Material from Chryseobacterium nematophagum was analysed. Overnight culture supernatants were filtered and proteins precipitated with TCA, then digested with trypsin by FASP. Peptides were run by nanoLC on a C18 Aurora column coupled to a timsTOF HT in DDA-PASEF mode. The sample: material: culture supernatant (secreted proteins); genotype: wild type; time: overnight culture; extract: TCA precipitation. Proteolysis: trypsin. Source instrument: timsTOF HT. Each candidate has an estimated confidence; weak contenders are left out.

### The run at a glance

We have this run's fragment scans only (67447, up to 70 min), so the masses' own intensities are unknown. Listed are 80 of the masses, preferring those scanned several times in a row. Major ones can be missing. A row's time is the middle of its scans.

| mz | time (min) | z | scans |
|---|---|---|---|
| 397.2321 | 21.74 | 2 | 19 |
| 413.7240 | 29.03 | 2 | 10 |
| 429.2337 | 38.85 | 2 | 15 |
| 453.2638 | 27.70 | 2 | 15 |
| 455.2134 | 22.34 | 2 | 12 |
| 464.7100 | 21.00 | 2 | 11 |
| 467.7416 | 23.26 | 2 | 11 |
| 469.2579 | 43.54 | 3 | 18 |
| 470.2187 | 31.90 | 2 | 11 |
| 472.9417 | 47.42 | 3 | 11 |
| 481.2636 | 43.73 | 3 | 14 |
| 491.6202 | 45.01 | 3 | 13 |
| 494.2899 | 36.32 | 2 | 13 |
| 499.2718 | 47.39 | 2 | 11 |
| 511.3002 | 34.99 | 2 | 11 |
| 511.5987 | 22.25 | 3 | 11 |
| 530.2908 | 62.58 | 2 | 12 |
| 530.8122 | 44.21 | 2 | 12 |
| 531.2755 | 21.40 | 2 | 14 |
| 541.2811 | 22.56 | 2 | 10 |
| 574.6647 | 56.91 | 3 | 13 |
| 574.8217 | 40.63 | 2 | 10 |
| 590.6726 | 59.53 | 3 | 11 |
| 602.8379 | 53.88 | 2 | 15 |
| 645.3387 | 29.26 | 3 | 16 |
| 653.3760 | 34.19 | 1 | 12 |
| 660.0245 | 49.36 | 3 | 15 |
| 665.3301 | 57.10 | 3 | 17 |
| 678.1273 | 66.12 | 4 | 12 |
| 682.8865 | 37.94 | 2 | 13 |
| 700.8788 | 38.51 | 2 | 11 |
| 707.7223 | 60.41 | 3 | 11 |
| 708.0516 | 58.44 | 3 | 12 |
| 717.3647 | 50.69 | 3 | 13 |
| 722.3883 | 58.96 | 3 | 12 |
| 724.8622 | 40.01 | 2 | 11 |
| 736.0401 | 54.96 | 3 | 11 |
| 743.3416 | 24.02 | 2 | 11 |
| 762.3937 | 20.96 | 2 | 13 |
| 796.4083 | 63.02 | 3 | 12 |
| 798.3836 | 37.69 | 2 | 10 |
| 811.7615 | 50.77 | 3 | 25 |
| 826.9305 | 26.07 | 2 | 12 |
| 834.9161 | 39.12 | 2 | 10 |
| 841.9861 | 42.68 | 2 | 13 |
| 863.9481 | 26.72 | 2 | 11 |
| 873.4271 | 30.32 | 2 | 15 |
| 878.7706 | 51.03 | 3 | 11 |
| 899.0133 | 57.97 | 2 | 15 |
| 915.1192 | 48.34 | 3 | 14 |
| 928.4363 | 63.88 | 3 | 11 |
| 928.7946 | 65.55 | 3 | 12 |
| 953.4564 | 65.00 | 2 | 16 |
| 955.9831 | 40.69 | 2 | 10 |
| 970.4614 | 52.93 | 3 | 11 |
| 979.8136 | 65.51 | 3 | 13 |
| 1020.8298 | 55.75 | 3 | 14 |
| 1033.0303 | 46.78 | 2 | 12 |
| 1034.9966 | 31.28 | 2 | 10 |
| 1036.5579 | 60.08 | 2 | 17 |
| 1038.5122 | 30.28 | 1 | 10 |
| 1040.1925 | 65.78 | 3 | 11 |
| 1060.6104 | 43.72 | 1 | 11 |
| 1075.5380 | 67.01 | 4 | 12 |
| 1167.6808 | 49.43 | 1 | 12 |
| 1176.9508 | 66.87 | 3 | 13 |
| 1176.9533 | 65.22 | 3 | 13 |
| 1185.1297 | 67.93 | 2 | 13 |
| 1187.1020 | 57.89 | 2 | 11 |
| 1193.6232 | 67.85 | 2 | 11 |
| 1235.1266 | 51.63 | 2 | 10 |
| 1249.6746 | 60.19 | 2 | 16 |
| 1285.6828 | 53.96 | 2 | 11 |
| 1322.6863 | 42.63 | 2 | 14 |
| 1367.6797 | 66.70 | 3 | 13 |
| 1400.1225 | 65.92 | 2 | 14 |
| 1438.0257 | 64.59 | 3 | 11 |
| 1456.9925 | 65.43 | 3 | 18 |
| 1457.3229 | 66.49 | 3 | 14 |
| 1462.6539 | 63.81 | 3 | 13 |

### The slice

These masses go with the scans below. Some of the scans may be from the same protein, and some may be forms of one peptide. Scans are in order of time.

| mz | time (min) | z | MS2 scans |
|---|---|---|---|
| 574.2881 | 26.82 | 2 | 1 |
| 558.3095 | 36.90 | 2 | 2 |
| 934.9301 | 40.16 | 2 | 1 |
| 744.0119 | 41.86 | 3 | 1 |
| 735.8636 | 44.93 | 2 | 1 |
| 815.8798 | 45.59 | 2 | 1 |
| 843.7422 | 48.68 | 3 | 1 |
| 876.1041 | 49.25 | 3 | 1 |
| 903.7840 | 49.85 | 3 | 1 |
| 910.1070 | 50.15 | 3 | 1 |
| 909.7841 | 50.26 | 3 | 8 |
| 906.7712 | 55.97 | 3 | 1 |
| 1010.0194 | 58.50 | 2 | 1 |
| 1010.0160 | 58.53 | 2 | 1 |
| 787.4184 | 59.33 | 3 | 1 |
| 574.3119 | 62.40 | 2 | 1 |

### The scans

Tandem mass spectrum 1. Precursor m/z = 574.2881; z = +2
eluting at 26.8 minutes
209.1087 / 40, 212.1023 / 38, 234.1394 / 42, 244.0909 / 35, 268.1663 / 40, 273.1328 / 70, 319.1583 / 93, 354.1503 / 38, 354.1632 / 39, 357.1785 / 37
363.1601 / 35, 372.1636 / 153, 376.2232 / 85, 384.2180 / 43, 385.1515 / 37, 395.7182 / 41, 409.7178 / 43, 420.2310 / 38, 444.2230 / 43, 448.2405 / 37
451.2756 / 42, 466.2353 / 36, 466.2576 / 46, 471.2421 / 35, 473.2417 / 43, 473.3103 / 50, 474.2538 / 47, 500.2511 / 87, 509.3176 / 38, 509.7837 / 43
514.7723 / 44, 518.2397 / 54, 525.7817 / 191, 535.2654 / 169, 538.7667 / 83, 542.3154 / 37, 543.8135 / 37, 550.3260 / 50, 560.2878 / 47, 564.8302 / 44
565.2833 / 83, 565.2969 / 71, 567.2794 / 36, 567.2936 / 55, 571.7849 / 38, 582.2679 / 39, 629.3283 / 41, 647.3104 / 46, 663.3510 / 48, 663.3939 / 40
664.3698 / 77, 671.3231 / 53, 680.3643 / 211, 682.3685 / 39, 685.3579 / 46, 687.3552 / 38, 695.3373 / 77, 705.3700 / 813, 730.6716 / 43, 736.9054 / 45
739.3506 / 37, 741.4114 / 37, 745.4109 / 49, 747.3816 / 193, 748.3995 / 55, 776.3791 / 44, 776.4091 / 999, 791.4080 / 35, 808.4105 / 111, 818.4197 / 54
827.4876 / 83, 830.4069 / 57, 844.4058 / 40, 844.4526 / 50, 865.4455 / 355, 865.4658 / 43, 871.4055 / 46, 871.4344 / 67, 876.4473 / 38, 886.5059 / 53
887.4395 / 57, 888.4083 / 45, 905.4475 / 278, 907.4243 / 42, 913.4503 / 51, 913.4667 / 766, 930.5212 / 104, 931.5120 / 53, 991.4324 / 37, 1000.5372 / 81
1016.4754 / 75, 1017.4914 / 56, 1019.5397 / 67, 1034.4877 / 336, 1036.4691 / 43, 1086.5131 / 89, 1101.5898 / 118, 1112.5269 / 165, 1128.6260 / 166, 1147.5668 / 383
Proposed peptide: AYHAGISSWR
Confidence in the match: near certain
Source protein: N-acetylmuramoyl-L-alanine amidase (D1632_14775, A0A3M7L9E0)
Annotated peaks: 372.1636 (b3); 518.2397 (y4-NH3); 535.2654 (y4); 538.7667 (y9²⁺); 565.2833 (parent-H2O²⁺); 687.3552 (y6-H2O); 705.3700 (y6); 776.4091 (y7); 913.4667 (y8); 1147.5668 (parent)

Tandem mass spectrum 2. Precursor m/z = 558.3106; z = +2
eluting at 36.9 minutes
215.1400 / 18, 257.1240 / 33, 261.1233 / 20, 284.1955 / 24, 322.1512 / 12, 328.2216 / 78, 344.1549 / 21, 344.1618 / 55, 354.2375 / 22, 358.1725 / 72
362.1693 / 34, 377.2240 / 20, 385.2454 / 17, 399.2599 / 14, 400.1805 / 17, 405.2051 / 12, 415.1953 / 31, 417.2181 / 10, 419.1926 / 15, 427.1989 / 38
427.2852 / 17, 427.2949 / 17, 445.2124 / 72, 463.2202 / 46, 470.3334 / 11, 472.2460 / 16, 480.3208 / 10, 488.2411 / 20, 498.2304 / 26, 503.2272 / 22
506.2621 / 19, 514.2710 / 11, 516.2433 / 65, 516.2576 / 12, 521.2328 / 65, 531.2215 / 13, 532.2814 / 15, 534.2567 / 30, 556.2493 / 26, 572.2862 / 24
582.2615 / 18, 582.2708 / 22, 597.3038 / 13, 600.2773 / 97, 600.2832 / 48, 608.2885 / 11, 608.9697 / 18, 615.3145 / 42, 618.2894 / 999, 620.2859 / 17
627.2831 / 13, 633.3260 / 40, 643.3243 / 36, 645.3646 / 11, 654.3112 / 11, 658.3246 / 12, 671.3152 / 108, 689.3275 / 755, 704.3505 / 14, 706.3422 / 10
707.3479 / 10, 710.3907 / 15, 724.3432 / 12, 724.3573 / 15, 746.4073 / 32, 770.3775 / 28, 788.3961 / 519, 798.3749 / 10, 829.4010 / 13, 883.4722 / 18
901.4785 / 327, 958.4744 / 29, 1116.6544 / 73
Proposed peptide: TLIVAPYTTH
Confidence in the match: near certain
Source protein: DUF4377 domain-containing protein (D1632_17330, A0A3M7L5R5)
Annotated peaks: 215.1400 (b2); 257.1240 (y2); 261.1233 (int PY); 284.1955 (int IVA); 328.2216 (b3); 344.1618 (int PYT-H2O); 358.1725 (y3); 362.1693 (int PYT); 427.2949 (b4); 463.2202 (int PYTT); 480.3208 (b5-H2O); 503.2272 (y4-H2O); 521.2328 (y4); 600.2773 (y5-H2O); 618.2894 (y5); 671.3152 (y6-H2O); 689.3275 (y6); 770.3775 (y7-H2O); 788.3961 (y7); 883.4722 (y8-H2O); 901.4785 (y8)

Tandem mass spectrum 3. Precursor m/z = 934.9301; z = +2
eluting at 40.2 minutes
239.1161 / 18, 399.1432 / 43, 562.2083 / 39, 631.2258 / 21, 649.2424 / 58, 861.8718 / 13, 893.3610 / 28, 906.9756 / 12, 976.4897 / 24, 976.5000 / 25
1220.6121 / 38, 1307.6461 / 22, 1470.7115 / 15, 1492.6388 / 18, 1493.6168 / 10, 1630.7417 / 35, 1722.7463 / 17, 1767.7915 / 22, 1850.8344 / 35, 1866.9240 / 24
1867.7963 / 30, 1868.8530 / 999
Proposed peptide: THC(+57.02)YSPFPTQC(+57.02)LMVK
Confidence in the match: near certain
Source protein: DUF4377 domain-containing protein (D1632_17330, A0A3M7L5R5)
Annotated peaks: 239.1161 (b2); 399.1432 (b3); 562.2083 (b4); 631.2258 (b5-H2O); 649.2424 (b5); 861.8718 (b14²⁺); 893.3610 (b7); 976.5000 (y8); 1220.6121 (y10); 1307.6461 (y11); 1470.7115 (y12); 1492.6388 (b12); 1630.7417 (y13); 1722.7463 (b14); 1767.7915 (y14); 1868.8530 (parent)

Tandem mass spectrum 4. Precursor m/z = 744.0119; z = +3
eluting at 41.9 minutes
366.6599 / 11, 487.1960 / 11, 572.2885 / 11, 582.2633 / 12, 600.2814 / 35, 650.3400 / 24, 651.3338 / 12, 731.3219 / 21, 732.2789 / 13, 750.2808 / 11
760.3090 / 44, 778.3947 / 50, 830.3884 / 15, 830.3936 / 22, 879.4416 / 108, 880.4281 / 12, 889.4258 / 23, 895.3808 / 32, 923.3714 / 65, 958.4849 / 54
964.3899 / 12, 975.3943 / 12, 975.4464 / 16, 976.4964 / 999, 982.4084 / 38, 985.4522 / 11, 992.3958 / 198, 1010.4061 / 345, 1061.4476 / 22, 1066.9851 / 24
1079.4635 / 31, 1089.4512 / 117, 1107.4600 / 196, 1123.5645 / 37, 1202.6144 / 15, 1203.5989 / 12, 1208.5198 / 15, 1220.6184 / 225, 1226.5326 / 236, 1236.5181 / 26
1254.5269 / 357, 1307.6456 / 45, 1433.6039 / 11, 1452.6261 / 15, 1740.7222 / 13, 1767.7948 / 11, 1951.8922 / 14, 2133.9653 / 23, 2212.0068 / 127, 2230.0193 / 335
Relative to scan 3, the neutral mass is about 361.17 Da heavier. Shared peaks include scan 3's y8, y10, y11 and y14. Moved by the same mass: that scan's b2 to 600.2814 (b5 here), b3 to 760.3090 (b6 here), b4 to 923.3714 (b7 here), b5 to 1010.4061 (b8 here), b7 to 1254.5269 (b10 here).
Proposed peptide: PYTTHC(+57.02)YSPFPTQC(+57.02)LMVK
Confidence in the match: near certain
Source protein: DUF4377 domain-containing protein (D1632_17330, A0A3M7L5R5)
Annotated peaks: 487.1960 (int PTQC(+57.02)); 582.2633 (b5-H2O); 600.2814 (b5); 650.3400 (y5); 731.3219 (int PFPTQC(+57.02)); 760.3090 (b6); 778.3947 (y6); 879.4416 (y7); 895.3808 (a7); 923.3714 (b7); 958.4849 (y8-H2O); 976.4964 (y8); 982.4084 (a8); 985.4522 (y16²⁺); 992.3958 (b8-H2O); 1010.4061 (b8); 1066.9851 (y17²⁺); 1079.4635 (a9); 1089.4512 (b9-H2O); 1107.4600 (b9); 1123.5645 (y9); 1202.6144 (y10-H2O); 1203.5989 (y10-NH3); 1220.6184 (y10); 1226.5326 (a10); 1236.5181 (b10-H2O); 1254.5269 (b10); 1307.6456 (y11); 1452.6261 (b12); 1740.7222 (b14); 1767.7948 (y14); 1951.8922 (y16-H2O); 2230.0193 (parent)

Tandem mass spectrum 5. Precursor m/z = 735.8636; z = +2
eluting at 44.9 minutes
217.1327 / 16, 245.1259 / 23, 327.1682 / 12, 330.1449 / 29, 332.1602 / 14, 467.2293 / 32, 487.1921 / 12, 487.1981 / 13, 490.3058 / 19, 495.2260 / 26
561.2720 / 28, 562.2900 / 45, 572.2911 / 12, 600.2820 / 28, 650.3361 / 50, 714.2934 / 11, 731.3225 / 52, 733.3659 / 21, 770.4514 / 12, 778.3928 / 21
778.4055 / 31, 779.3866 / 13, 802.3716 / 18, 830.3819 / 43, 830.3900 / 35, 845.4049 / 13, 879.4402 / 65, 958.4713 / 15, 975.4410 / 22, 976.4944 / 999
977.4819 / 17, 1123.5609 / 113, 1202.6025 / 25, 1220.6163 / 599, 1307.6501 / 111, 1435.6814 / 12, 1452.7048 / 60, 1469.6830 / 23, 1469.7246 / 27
Relative to scan 3, the neutral mass is about 398.13 Da lighter. The peaks in common include scan 3's y8, y10 and y11. Moved by the same mass: that scan's b7 to 495.2260 (b4 here).
Proposed peptide: YSPFPTQC(+57.02)LMVK
Confidence in the match: near certain
Source protein: DUF4377 domain-containing protein (D1632_17330, A0A3M7L5R5)
Annotated peaks: 217.1327 (int PF-CO); 245.1259 (int PF); 327.1682 (int PTQ); 330.1449 (b3-H2O); 332.1602 (int SPF); 467.2293 (a4); 487.1981 (int PTQC(+57.02)); 490.3058 (y4); 495.2260 (b4); 562.2900 (y9²⁺); 600.2820 (int PTQC(+57.02)L); 650.3361 (y5); 731.3225 (int PFPTQC(+57.02)); 778.3928 (y6); 879.4402 (y7); 976.4944 (y8); 1123.5609 (y9); 1202.6025 (y10-H2O); 1220.6163 (y10); 1307.6501 (y11)

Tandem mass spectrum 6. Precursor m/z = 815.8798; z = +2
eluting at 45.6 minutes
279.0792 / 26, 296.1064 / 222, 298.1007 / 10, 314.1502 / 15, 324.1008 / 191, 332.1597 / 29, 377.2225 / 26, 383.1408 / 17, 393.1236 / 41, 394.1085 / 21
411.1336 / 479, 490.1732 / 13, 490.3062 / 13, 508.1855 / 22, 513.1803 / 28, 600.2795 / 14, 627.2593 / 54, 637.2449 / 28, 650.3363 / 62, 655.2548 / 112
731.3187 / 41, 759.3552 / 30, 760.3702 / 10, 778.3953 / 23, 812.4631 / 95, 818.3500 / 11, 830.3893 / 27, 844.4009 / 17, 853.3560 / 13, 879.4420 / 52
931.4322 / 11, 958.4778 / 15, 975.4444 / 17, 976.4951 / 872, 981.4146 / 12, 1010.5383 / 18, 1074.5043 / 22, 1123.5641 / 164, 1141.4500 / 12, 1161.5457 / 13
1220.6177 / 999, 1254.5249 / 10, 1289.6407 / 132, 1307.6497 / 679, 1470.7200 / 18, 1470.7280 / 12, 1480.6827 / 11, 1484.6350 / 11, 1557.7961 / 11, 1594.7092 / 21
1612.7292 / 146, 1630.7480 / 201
Against scan 5, this peptide measures about 160.03 Da heavier. Shared peaks include scan 5's y4, y5, y6, y7, y8, y9, y10 and y11. Shifted by that mass: that scan's b4 to 655.2548 (b5 here).
Proposed peptide: C(+57.02)YSPFPTQC(+57.02)LMVK
Confidence in the match: near certain
Source protein: DUF4377 domain-containing protein (D1632_17330, A0A3M7L5R5)
Annotated peaks: 296.1064 (a2); 314.1502 (int SPF-H2O); 324.1008 (b2); 332.1597 (int SPF); 377.2225 (y3); 383.1408 (a3); 393.1236 (b3-H2O); 411.1336 (b3); 490.1732 (b4-H2O); 490.3062 (y4); 508.1855 (b4); 600.2795 (int PTQC(+57.02)L); 627.2593 (a5); 637.2449 (b5-H2O); 650.3363 (y5); 655.2548 (b5); 731.3187 (int PFPTQC(+57.02)); 778.3953 (y6); 853.3560 (b7); 879.4420 (y7); 958.4778 (y8-H2O); 976.4951 (y8); 981.4146 (b8); 1123.5641 (y9); 1141.4500 (b9); 1220.6177 (y10); 1254.5249 (b10); 1289.6407 (y11-H2O); 1307.6497 (y11); 1470.7200 (y12); 1484.6350 (b12); 1630.7480 (parent)

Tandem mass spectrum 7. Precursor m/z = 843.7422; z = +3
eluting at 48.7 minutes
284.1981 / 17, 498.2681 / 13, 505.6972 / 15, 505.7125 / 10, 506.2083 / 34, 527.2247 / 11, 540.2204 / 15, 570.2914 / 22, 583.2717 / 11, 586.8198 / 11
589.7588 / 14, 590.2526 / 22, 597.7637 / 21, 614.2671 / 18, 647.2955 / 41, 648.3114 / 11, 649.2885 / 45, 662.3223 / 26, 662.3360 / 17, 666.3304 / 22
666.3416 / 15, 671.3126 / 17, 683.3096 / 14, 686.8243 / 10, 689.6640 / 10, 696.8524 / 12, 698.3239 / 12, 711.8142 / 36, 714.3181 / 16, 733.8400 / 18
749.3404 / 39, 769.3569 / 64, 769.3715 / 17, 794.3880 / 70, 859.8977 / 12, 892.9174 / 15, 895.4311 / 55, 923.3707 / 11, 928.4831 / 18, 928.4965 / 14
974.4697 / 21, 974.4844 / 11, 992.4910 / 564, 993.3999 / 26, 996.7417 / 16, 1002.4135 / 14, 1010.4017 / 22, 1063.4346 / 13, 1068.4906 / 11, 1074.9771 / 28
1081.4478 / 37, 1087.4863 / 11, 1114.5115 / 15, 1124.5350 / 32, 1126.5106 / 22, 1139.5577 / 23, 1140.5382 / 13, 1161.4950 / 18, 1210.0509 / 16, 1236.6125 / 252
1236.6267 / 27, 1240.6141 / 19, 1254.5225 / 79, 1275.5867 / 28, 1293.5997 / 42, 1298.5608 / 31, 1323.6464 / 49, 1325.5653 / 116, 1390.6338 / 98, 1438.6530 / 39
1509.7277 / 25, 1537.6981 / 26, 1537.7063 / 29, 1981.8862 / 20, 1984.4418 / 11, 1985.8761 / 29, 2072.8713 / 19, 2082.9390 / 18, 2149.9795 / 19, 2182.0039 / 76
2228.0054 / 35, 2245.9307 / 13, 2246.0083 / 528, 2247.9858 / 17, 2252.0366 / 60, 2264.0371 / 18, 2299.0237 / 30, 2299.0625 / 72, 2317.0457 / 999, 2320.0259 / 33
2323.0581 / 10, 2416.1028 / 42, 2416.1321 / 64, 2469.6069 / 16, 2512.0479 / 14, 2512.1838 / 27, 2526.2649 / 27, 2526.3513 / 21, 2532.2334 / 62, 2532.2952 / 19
Proposed peptide: IVAPYTTHC(+57.02)YSPFPTQC(+57.02)LM(+15.99)VK
Confidence in the match: near certain
Source protein: DUF4377 domain-containing protein (D1632_17330, A0A3M7L5R5)
Annotated peaks: 284.1981 (b3); 570.2914 (y9²⁺); 647.2955 (b11²⁺); 662.3223 (y11²⁺); 666.3304 (y5); 686.8243 (b12-H2O²⁺); 749.3404 (y18³⁺); 769.3569 (b13²⁺); 794.3880 (y6); 895.4311 (y7); 928.4965 (y8-CH4SO); 974.4844 (y8-H2O); 992.4910 (y8); 1074.9771 (y17²⁺); 1114.5115 (y18-H2O²⁺); 1139.5577 (y9); 1236.6125 (y10); 1275.5867 (b11-H2O); 1293.5997 (b11); 1323.6464 (y11); 1390.6338 (b12); 1537.7063 (b13); 1985.8761 (y16); 2182.0039 (y18-CH4SO); 2228.0054 (y18-H2O); 2246.0083 (y18); 2299.0237 (y19-H2O); 2317.0457 (y19); 2416.1028 (y20)

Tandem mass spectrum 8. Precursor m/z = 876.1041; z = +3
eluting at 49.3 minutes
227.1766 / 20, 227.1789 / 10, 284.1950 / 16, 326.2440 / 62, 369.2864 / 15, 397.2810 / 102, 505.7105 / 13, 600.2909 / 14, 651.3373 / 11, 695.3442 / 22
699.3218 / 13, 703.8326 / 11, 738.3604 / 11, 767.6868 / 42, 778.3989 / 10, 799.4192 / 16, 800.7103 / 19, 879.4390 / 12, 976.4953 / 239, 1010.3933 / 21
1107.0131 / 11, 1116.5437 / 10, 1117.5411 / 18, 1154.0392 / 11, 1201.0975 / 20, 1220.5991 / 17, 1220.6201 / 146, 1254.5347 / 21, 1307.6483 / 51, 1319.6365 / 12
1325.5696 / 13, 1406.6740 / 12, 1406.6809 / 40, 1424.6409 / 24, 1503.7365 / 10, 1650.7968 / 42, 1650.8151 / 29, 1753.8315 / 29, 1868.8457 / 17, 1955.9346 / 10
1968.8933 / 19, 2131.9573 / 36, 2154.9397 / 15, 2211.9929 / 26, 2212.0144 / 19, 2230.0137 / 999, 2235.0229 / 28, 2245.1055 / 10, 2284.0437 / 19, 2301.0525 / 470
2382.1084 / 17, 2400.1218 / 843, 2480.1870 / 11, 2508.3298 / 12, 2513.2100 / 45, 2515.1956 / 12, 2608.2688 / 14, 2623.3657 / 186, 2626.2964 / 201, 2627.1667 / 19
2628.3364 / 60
Against scan 4, this peptide measures about 396.28 Da heavier. The peaks in common include that scan's y6, y7, y8, y10 and y11. Shifted by that mass: scan 4's b7 to 1319.6365 (b11 here), b8 to 1406.6740 (b12 here), b9 to 1503.7365 (b13 here), b10 to 1650.7968 (b14 here).
Proposed peptide: LIVAPYTTHC(+57.02)YSPFPTQC(+57.02)LMVK
Confidence in the match: near certain
Source protein: DUF4377 domain-containing protein (D1632_17330, A0A3M7L5R5)
Annotated peaks: 227.1766 (b2); 284.1950 (int IVA); 326.2440 (b3); 369.2864 (a4); 397.2810 (b4); 703.8326 (b12²⁺); 767.6868 (y19³⁺); 778.3989 (y6); 800.7103 (y20³⁺); 879.4390 (y7); 976.4953 (y8); 1107.0131 (y18-NH3²⁺); 1116.5437 (b19-H2O²⁺); 1220.6201 (y10); 1307.6483 (y11); 1319.6365 (b11); 1406.6740 (b12); 1503.7365 (b13); 1650.7968 (b14); 1868.8457 (y15); 2211.9929 (y18-H2O); 2230.0137 (y18); 2284.0437 (y19-NH3); 2301.0525 (y19); 2382.1084 (y20-H2O); 2400.1218 (y20); 2480.1870 (b21); 2513.2100 (y21); 2626.2964 (parent)

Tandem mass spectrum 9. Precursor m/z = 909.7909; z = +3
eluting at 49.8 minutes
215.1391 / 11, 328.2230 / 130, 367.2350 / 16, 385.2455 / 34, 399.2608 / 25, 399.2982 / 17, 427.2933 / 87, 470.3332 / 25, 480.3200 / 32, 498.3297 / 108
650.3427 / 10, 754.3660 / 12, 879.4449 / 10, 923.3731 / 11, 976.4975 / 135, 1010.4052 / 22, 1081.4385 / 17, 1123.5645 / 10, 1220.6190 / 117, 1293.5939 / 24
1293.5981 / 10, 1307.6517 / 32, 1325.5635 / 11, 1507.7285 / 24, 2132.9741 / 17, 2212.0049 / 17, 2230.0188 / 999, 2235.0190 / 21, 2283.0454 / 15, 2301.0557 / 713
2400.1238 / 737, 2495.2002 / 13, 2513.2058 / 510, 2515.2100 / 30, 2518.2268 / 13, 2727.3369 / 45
Compared with scan 8, the neutral mass is about 101.06 Da heavier. Shared peaks include that scan's y7, y8, y10, y11, y18, y19, y20 and y21. Shifted by that mass, divided by the ion's charge: scan 8's b3 to 427.2933 (b4 here), b4 to 498.3297 (b5 here), b12 to 1507.7285 (b13 here), b12²⁺ to 754.3660 (b13²⁺ here).
Proposed peptide: TLIVAPYTTHC(+57.02)YSPFPTQC(+57.02)LMVK
Confidence in the match: near certain
Source protein: DUF4377 domain-containing protein (D1632_17330, A0A3M7L5R5)
Annotated peaks: 215.1391 (b2); 328.2230 (b3); 399.2982 (a4); 427.2933 (b4); 470.3332 (a5); 480.3200 (b5-H2O); 498.3297 (b5); 650.3427 (y5); 754.3660 (b13²⁺); 879.4449 (y7); 976.4975 (y8); 1123.5645 (y9); 1220.6190 (y10); 1307.6517 (y11); 1507.7285 (b13); 2132.9741 (y17); 2212.0049 (y18-H2O); 2230.0188 (y18); 2283.0454 (y19-H2O); 2301.0557 (y19); 2400.1238 (y20); 2495.2002 (y21-H2O); 2513.2058 (y21); 2727.3369 (parent)

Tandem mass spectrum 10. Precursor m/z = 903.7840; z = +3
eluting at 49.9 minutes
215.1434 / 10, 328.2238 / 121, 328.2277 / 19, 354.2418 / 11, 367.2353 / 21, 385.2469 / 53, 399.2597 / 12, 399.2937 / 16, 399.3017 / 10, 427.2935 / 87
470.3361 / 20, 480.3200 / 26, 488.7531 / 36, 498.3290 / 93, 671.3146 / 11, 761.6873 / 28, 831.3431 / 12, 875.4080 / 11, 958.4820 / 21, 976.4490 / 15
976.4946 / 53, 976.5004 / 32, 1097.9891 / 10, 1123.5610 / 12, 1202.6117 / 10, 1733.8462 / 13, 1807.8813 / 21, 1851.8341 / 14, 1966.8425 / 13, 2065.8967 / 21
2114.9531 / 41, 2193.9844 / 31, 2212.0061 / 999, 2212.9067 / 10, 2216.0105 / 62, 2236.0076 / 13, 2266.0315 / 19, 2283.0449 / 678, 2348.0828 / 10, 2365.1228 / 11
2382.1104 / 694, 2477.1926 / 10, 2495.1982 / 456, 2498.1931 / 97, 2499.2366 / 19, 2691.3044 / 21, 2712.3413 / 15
Proposed peptide: TLIVAPYTTHC(+57.02)YS(-18.01)PFPTQC(+57.02)LMVK
Confidence in the match: long shot
Could also be: TLIVAPYT(-18.01)THC(+57.02)YSPFPTQC(+57.02)LMVK (long shot); TLIVAPYTT(-18.01)HC(+57.02)YSPFPTQC(+57.02)LMVK (long shot)
Positional isomers that this scan does not fully resolve.
Source protein: DUF4377 domain-containing protein (D1632_17330, A0A3M7L5R5), if the peptide is right
Annotated peaks for the leading candidate: 328.2238 (b3); 427.2935 (b4); 470.3361 (a5); 480.3200 (b5-H2O); 488.7531 (y8²⁺); 498.3290 (b5); 875.4080 (y14²⁺); 958.4820 (y8-H2O); 976.4490 (y16²⁺); 976.4946 (y8); 1097.9891 (y18-NH3²⁺); 1123.5610 (y9); 1202.6117 (y10-H2O); 1733.8462 (b15); 2114.9531 (y17); 2193.9844 (y18-H2O); 2212.0061 (y18); 2266.0315 (y19-NH3); 2283.0449 (y19); 2382.1104 (y20); 2477.1926 (y21-H2O); 2495.1982 (y21)

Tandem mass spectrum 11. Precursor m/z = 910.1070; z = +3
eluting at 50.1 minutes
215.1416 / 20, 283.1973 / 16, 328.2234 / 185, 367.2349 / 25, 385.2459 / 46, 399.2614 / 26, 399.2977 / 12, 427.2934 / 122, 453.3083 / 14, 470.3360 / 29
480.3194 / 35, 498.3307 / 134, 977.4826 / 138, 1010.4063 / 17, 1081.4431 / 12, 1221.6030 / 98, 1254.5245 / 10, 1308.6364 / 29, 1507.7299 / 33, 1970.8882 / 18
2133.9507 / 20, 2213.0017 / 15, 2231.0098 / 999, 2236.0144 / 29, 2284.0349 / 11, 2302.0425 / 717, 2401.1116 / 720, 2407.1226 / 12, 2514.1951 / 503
Against scan 9, the neutral mass is about 0.95 Da heavier. The peaks in common include that scan's b2, b3, b4, b5 and b13. Shifted by that mass: that scan's y17 to 2133.9507, y18 to 2231.0098, y19 to 2302.0425, y20 to 2401.1116, y21 to 2514.1951.
Proposed peptide: TLIVAPYTTHC(+57.02)YSPFPTQ(+0.98)C(+57.02)LMVK
Confidence in the match: likely
Source protein: DUF4377 domain-containing protein (D1632_17330, A0A3M7L5R5), if the peptide is right
Annotated peaks: 215.1416 (b2); 328.2234 (b3); 399.2977 (a4); 427.2934 (b4); 470.3360 (a5); 480.3194 (b5-H2O); 498.3307 (b5); 977.4826 (y8); 1221.6030 (y10); 1308.6364 (y11); 1507.7299 (b13); 1970.8882 (y16); 2133.9507 (y17); 2213.0017 (y18-H2O); 2231.0098 (y18); 2284.0349 (y19-H2O); 2302.0425 (y19); 2401.1116 (y20); 2514.1951 (y21)

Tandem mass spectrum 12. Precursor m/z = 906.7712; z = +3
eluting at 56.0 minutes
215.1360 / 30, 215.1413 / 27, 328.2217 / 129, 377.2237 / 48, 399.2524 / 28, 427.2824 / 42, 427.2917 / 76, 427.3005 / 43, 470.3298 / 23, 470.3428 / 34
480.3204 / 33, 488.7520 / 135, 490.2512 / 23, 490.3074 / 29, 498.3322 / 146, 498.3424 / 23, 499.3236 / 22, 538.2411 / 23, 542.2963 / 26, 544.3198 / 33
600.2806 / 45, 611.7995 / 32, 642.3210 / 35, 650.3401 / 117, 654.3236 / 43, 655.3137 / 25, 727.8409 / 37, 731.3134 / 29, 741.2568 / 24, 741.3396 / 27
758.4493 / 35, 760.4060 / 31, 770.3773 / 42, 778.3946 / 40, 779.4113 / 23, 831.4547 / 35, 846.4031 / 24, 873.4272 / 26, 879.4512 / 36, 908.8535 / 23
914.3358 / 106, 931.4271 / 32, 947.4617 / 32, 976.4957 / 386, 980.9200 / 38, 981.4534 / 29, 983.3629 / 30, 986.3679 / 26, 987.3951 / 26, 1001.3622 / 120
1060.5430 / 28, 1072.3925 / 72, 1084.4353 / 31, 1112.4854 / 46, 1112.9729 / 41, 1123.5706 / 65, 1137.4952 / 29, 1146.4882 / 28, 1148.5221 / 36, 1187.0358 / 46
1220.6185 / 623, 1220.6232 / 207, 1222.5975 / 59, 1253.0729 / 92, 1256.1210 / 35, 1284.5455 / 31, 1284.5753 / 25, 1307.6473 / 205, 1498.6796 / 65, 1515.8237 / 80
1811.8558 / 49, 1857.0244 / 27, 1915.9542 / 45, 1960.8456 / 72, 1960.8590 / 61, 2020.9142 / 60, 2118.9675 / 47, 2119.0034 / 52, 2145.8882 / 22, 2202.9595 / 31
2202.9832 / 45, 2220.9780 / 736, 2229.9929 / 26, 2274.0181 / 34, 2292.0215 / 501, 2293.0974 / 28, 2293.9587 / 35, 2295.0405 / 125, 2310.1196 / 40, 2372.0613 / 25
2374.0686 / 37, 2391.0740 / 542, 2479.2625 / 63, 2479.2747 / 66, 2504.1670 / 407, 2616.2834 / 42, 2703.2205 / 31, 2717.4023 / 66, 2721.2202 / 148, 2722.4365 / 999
Compared with scan 9, this peptide measures about 9.06 Da lighter. Recurring here: scan 9's b4, b5, y5, y7, y8, y9, y10 and y11. Shifted by that mass: scan 9's b13 to 1498.6796, y18 to 2220.9780, y19 to 2292.0215, y20 to 2391.0740, y21 to 2504.1670.
Proposed peptide: TLIVAPYTTHC(+47.98)YSPFPTQC(+57.02)LMVK
Confidence in the match: likely
Source protein: DUF4377 domain-containing protein (D1632_17330, A0A3M7L5R5), if the peptide is right
Annotated peaks: 215.1413 (b2); 328.2217 (b3); 377.2237 (y3); 427.2917 (b4); 480.3204 (b5-H2O); 488.7520 (y8²⁺); 490.3074 (y4); 498.3322 (b5); 600.2806 (int PYTTH); 650.3401 (y5); 654.3236 (y11²⁺); 731.3134 (int PFPTQC(+57.02)); 758.4493 (b7); 778.3946 (y6); 879.4512 (y7); 976.4957 (y8); 980.9200 (y16²⁺); 1123.5706 (y9); 1137.4952 (y19-H2O²⁺); 1146.4882 (y19²⁺); 1187.0358 (y20-H2O²⁺); 1220.6185 (y10); 1307.6473 (y11); 1498.6796 (b13); 1960.8590 (y16); 2202.9595 (y18-H2O); 2220.9780 (y18); 2274.0181 (y19-H2O); 2292.0215 (y19); 2374.0686 (y20-NH3); 2391.0740 (y20); 2504.1670 (y21)

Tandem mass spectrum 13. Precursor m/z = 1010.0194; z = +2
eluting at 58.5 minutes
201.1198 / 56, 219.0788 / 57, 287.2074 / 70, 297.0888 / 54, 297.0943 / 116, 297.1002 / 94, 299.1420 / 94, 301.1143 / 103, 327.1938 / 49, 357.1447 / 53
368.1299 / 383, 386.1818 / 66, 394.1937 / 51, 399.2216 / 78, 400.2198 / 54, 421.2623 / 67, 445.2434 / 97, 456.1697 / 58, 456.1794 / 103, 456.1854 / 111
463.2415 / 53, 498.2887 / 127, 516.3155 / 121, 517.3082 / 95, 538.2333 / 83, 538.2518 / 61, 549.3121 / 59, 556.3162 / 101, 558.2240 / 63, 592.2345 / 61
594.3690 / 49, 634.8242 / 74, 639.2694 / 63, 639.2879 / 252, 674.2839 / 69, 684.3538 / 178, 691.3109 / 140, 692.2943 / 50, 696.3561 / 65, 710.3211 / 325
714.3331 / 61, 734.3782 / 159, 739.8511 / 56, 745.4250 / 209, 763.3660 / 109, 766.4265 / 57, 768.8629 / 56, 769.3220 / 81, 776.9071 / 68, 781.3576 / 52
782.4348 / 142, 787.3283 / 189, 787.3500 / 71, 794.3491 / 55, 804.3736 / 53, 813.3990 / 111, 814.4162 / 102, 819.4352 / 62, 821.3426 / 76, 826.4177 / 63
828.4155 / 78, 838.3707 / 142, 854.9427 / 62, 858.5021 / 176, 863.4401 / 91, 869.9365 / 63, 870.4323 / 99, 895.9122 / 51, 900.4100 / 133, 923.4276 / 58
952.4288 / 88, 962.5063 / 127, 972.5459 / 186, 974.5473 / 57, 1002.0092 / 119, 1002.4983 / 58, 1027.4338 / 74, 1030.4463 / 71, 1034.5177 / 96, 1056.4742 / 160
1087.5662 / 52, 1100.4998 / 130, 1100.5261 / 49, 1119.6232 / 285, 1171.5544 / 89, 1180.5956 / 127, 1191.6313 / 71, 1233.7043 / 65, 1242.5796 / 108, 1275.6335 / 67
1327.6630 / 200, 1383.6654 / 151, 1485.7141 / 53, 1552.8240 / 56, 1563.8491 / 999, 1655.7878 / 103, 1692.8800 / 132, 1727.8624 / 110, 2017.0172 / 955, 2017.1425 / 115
Proposed peptide: YYEPSFIFNIQTQLQK
Confidence in the match: near certain
Source protein: N-acetylmuramoyl-L-alanine amidase (D1632_14775, A0A3M7L9E0)
Annotated peaks: 299.1420 (a2); 445.2434 (int PSFI); 456.1794 (b3); 516.3155 (y4); 745.4250 (y6); 769.3220 (b6-H2O); 782.4348 (y13²⁺); 787.3283 (b6); 858.5021 (y7); 900.4100 (b7); 972.5459 (y8); 1119.6232 (y9); 1485.7141 (b12-H2O); 1563.8491 (y13); 1692.8800 (y14); 1727.8624 (b14-NH3)
Looks chimeric with: NDAYQVFFAVEANGAFVR [z=2] - 301.1143 (b3); 549.3121 (y5); 592.2345 (b5); 838.3707 (b7); 863.4401 (y8); 962.5063 (y9); 1056.4742 (b9)

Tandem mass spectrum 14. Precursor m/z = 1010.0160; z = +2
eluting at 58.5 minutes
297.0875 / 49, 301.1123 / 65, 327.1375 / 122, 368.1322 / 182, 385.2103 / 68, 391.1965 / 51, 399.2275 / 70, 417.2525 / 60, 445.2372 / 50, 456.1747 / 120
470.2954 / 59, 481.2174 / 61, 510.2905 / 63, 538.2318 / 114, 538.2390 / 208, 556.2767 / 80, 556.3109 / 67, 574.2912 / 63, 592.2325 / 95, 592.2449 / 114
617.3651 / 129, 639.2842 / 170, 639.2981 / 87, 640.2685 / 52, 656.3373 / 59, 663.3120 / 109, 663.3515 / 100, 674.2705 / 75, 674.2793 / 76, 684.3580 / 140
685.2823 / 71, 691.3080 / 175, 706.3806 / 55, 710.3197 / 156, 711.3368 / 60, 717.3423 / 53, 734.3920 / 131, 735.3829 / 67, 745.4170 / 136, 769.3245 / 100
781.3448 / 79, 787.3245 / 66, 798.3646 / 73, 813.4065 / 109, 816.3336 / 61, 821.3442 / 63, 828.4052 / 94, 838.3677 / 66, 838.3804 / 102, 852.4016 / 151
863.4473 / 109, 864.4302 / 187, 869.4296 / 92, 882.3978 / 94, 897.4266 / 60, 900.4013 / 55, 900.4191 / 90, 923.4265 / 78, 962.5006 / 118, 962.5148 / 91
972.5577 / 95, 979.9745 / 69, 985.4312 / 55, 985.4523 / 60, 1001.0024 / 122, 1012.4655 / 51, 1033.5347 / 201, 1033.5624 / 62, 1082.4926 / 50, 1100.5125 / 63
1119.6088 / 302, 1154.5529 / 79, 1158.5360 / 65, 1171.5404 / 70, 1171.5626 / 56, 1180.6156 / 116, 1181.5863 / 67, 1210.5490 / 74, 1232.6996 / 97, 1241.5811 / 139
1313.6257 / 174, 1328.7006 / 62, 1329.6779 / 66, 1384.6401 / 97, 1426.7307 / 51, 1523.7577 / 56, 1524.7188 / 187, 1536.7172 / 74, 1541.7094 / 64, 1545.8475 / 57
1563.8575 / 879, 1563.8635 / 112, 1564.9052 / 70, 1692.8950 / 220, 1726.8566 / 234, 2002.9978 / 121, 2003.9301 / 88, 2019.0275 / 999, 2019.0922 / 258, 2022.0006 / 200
The same precursor as scan 13 and at about the same time. Recurring here: that scan's b3, b6, b7, y6, y8, y9, y13 and y14.
Proposed peptide: YYEPSFIFNIQTQLQK
Confidence in the match: near certain
Source protein: N-acetylmuramoyl-L-alanine amidase (D1632_14775, A0A3M7L9E0)
Annotated peaks: 327.1375 (b2); 456.1747 (b3); 617.3651 (y5); 640.2685 (b5); 745.4170 (y6); 769.3245 (b6-H2O); 787.3245 (b6); 882.3978 (b7-H2O); 900.4191 (b7); 972.5577 (y8); 1001.0024 (parent-H2O²⁺); 1119.6088 (y9); 1232.6996 (y10); 1384.6401 (b11-H2O); 1545.8475 (y13-H2O); 1563.8575 (y13); 1692.8950 (y14); 1726.8566 (b14-H2O); 2019.0275 (parent)
Looks chimeric with: NDAYQVFFAVEANGAFVR [z=2] - 301.1123 (b3); 592.2325 (b5); 691.3080 (b6); 734.3920 (y7); 962.5006 (y9); 1180.6156 (y11)

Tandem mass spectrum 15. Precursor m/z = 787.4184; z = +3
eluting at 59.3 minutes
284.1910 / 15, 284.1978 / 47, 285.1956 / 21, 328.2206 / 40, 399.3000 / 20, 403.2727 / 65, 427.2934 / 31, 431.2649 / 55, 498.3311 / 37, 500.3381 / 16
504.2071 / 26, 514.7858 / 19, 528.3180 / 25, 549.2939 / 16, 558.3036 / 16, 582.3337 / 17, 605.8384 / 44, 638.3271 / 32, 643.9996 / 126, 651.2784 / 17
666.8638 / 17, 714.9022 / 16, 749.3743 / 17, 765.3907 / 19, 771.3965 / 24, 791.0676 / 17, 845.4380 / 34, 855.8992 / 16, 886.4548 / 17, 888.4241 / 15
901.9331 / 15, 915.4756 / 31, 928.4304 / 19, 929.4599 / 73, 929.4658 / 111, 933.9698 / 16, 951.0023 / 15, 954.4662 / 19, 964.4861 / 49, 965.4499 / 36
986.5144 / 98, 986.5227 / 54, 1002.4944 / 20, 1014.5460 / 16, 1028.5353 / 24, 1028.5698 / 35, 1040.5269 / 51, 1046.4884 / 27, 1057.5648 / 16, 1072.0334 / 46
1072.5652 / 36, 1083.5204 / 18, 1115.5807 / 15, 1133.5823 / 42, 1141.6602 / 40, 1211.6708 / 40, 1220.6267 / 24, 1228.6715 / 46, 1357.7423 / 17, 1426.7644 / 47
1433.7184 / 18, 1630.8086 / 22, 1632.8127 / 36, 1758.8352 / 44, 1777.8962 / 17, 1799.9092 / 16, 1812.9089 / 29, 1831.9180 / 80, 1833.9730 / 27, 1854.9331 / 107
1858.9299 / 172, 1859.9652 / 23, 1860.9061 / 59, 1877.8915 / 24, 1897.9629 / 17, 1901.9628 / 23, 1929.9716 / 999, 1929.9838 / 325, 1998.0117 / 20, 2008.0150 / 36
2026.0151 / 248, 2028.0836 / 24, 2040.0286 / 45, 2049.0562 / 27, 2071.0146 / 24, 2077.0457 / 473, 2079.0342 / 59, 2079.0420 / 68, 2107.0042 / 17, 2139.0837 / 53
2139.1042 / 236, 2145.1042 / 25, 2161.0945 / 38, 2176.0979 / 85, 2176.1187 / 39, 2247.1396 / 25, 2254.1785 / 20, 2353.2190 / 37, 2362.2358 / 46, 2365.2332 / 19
Proposed peptide: IAVFPGSFDPITLGHYDIIER
Confidence in the match: very likely
Source protein: Phosphopantetheine adenylyltransferase (coaD, A0A3M7TEE4)
Annotated peaks: 284.1978 (b3); 328.2206 (int ITL); 403.2727 (a4); 431.2649 (b4); 504.2071 (int PGSFD); 528.3180 (b5); 549.2939 (y9-H2O²⁺); 558.3036 (y9²⁺); 771.3965 (y13²⁺); 1002.4944 (y8); 1115.5807 (y9); 1426.7644 (y12); 1812.9089 (b17-H2O); 1929.9716 (y17); 2077.0457 (y18); 2176.0979 (y19); 2247.1396 (y20)
Looks chimeric with: LAASEKSEVIISFPNSEGILEK [z=3] - 915.4756 (b9); 986.5144 (y9); 1133.5823 (y10); 1228.6715 (b12)

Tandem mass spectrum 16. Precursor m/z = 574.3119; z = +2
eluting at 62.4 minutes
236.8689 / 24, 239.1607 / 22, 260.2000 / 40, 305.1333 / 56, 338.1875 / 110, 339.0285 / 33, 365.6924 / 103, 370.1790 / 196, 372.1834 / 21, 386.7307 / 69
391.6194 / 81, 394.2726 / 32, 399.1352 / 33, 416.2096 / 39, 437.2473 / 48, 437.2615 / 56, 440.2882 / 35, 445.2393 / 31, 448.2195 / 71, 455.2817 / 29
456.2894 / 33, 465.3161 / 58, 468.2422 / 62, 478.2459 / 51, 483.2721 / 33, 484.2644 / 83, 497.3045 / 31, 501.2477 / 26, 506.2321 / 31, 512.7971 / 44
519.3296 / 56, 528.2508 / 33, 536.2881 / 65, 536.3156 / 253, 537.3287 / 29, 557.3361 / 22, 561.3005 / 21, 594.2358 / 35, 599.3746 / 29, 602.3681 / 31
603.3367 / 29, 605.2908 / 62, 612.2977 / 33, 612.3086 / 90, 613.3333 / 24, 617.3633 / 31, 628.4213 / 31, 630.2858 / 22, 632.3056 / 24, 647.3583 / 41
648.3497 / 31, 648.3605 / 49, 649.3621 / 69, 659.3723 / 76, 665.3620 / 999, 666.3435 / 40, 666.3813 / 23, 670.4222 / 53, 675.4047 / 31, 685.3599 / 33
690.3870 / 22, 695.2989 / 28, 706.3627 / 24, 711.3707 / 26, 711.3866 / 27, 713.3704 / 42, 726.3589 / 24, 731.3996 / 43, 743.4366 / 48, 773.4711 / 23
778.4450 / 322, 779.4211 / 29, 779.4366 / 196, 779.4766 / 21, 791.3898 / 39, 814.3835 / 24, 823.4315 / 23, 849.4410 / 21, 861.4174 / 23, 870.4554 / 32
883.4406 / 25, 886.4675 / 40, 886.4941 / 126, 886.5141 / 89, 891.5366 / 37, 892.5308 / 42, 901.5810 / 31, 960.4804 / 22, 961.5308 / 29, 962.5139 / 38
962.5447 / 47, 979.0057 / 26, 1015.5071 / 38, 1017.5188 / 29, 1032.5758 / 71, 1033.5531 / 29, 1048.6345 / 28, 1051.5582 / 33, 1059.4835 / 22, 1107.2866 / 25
Proposed peptide: not identified

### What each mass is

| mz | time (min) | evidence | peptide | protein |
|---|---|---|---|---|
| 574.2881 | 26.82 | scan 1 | AYHAGISSWR | N-acetylmuramoyl-L-alanine amidase (A0A3M7L9E0) |
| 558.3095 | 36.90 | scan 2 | TLIVAPYTTH | DUF4377 domain-containing protein (A0A3M7L5R5) |
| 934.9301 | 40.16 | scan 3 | THC(+57.02)YSPFPTQC(+57.02)LMVK | DUF4377 domain-containing protein (A0A3M7L5R5) |
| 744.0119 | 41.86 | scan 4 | PYTTHC(+57.02)YSPFPTQC(+57.02)LMVK | DUF4377 domain-containing protein (A0A3M7L5R5) |
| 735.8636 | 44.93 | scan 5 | YSPFPTQC(+57.02)LMVK | DUF4377 domain-containing protein (A0A3M7L5R5) |
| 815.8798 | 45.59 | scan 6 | C(+57.02)YSPFPTQC(+57.02)LMVK | DUF4377 domain-containing protein (A0A3M7L5R5) |
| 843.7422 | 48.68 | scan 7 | IVAPYTTHC(+57.02)YSPFPTQC(+57.02)LM(+15.99)VK | DUF4377 domain-containing protein (A0A3M7L5R5) |
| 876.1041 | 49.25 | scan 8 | LIVAPYTTHC(+57.02)YSPFPTQC(+57.02)LMVK | DUF4377 domain-containing protein (A0A3M7L5R5) |
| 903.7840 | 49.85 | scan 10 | TLIVAPYTTHC(+57.02)YS(-18.01)PFPTQC(+57.02)LMVK (only a guess) | DUF4377 domain-containing protein (A0A3M7L5R5), if the peptide is right |
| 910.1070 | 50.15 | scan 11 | TLIVAPYTTHC(+57.02)YSPFPTQ(+0.98)C(+57.02)LMVK (uncertain) | DUF4377 domain-containing protein (A0A3M7L5R5), if the peptide is right |
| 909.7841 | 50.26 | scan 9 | TLIVAPYTTHC(+57.02)YSPFPTQC(+57.02)LMVK | DUF4377 domain-containing protein (A0A3M7L5R5) |
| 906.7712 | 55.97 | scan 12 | TLIVAPYTTHC(+47.98)YSPFPTQC(+57.02)LMVK (uncertain) | DUF4377 domain-containing protein (A0A3M7L5R5), if the peptide is right |
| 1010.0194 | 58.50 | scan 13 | YYEPSFIFNIQTQLQK | N-acetylmuramoyl-L-alanine amidase (A0A3M7L9E0) |
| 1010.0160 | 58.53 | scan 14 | YYEPSFIFNIQTQLQK | N-acetylmuramoyl-L-alanine amidase (A0A3M7L9E0) |
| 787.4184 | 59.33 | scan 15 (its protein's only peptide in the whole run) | IAVFPGSFDPITLGHYDIIER | coaD (rests on one peptide) |
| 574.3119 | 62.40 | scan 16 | not assigned | - |

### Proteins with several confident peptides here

- Scans 1, 13 and 14: 2 peptides of N-acetylmuramoyl-L-alanine amidase (D1632_14775, A0A3M7L9E0). These scans cover residues 153-162 and 273-288 of its 341 residues.
- Scans 2, 3, 4, 5, 6, 7, 8 and 9: 8 peptides of DUF4377 domain-containing protein (D1632_17330, A0A3M7L5R5). These scans cover residues 96-118 of its 177 residues. Scans 10, 11 and 12 may belong here too.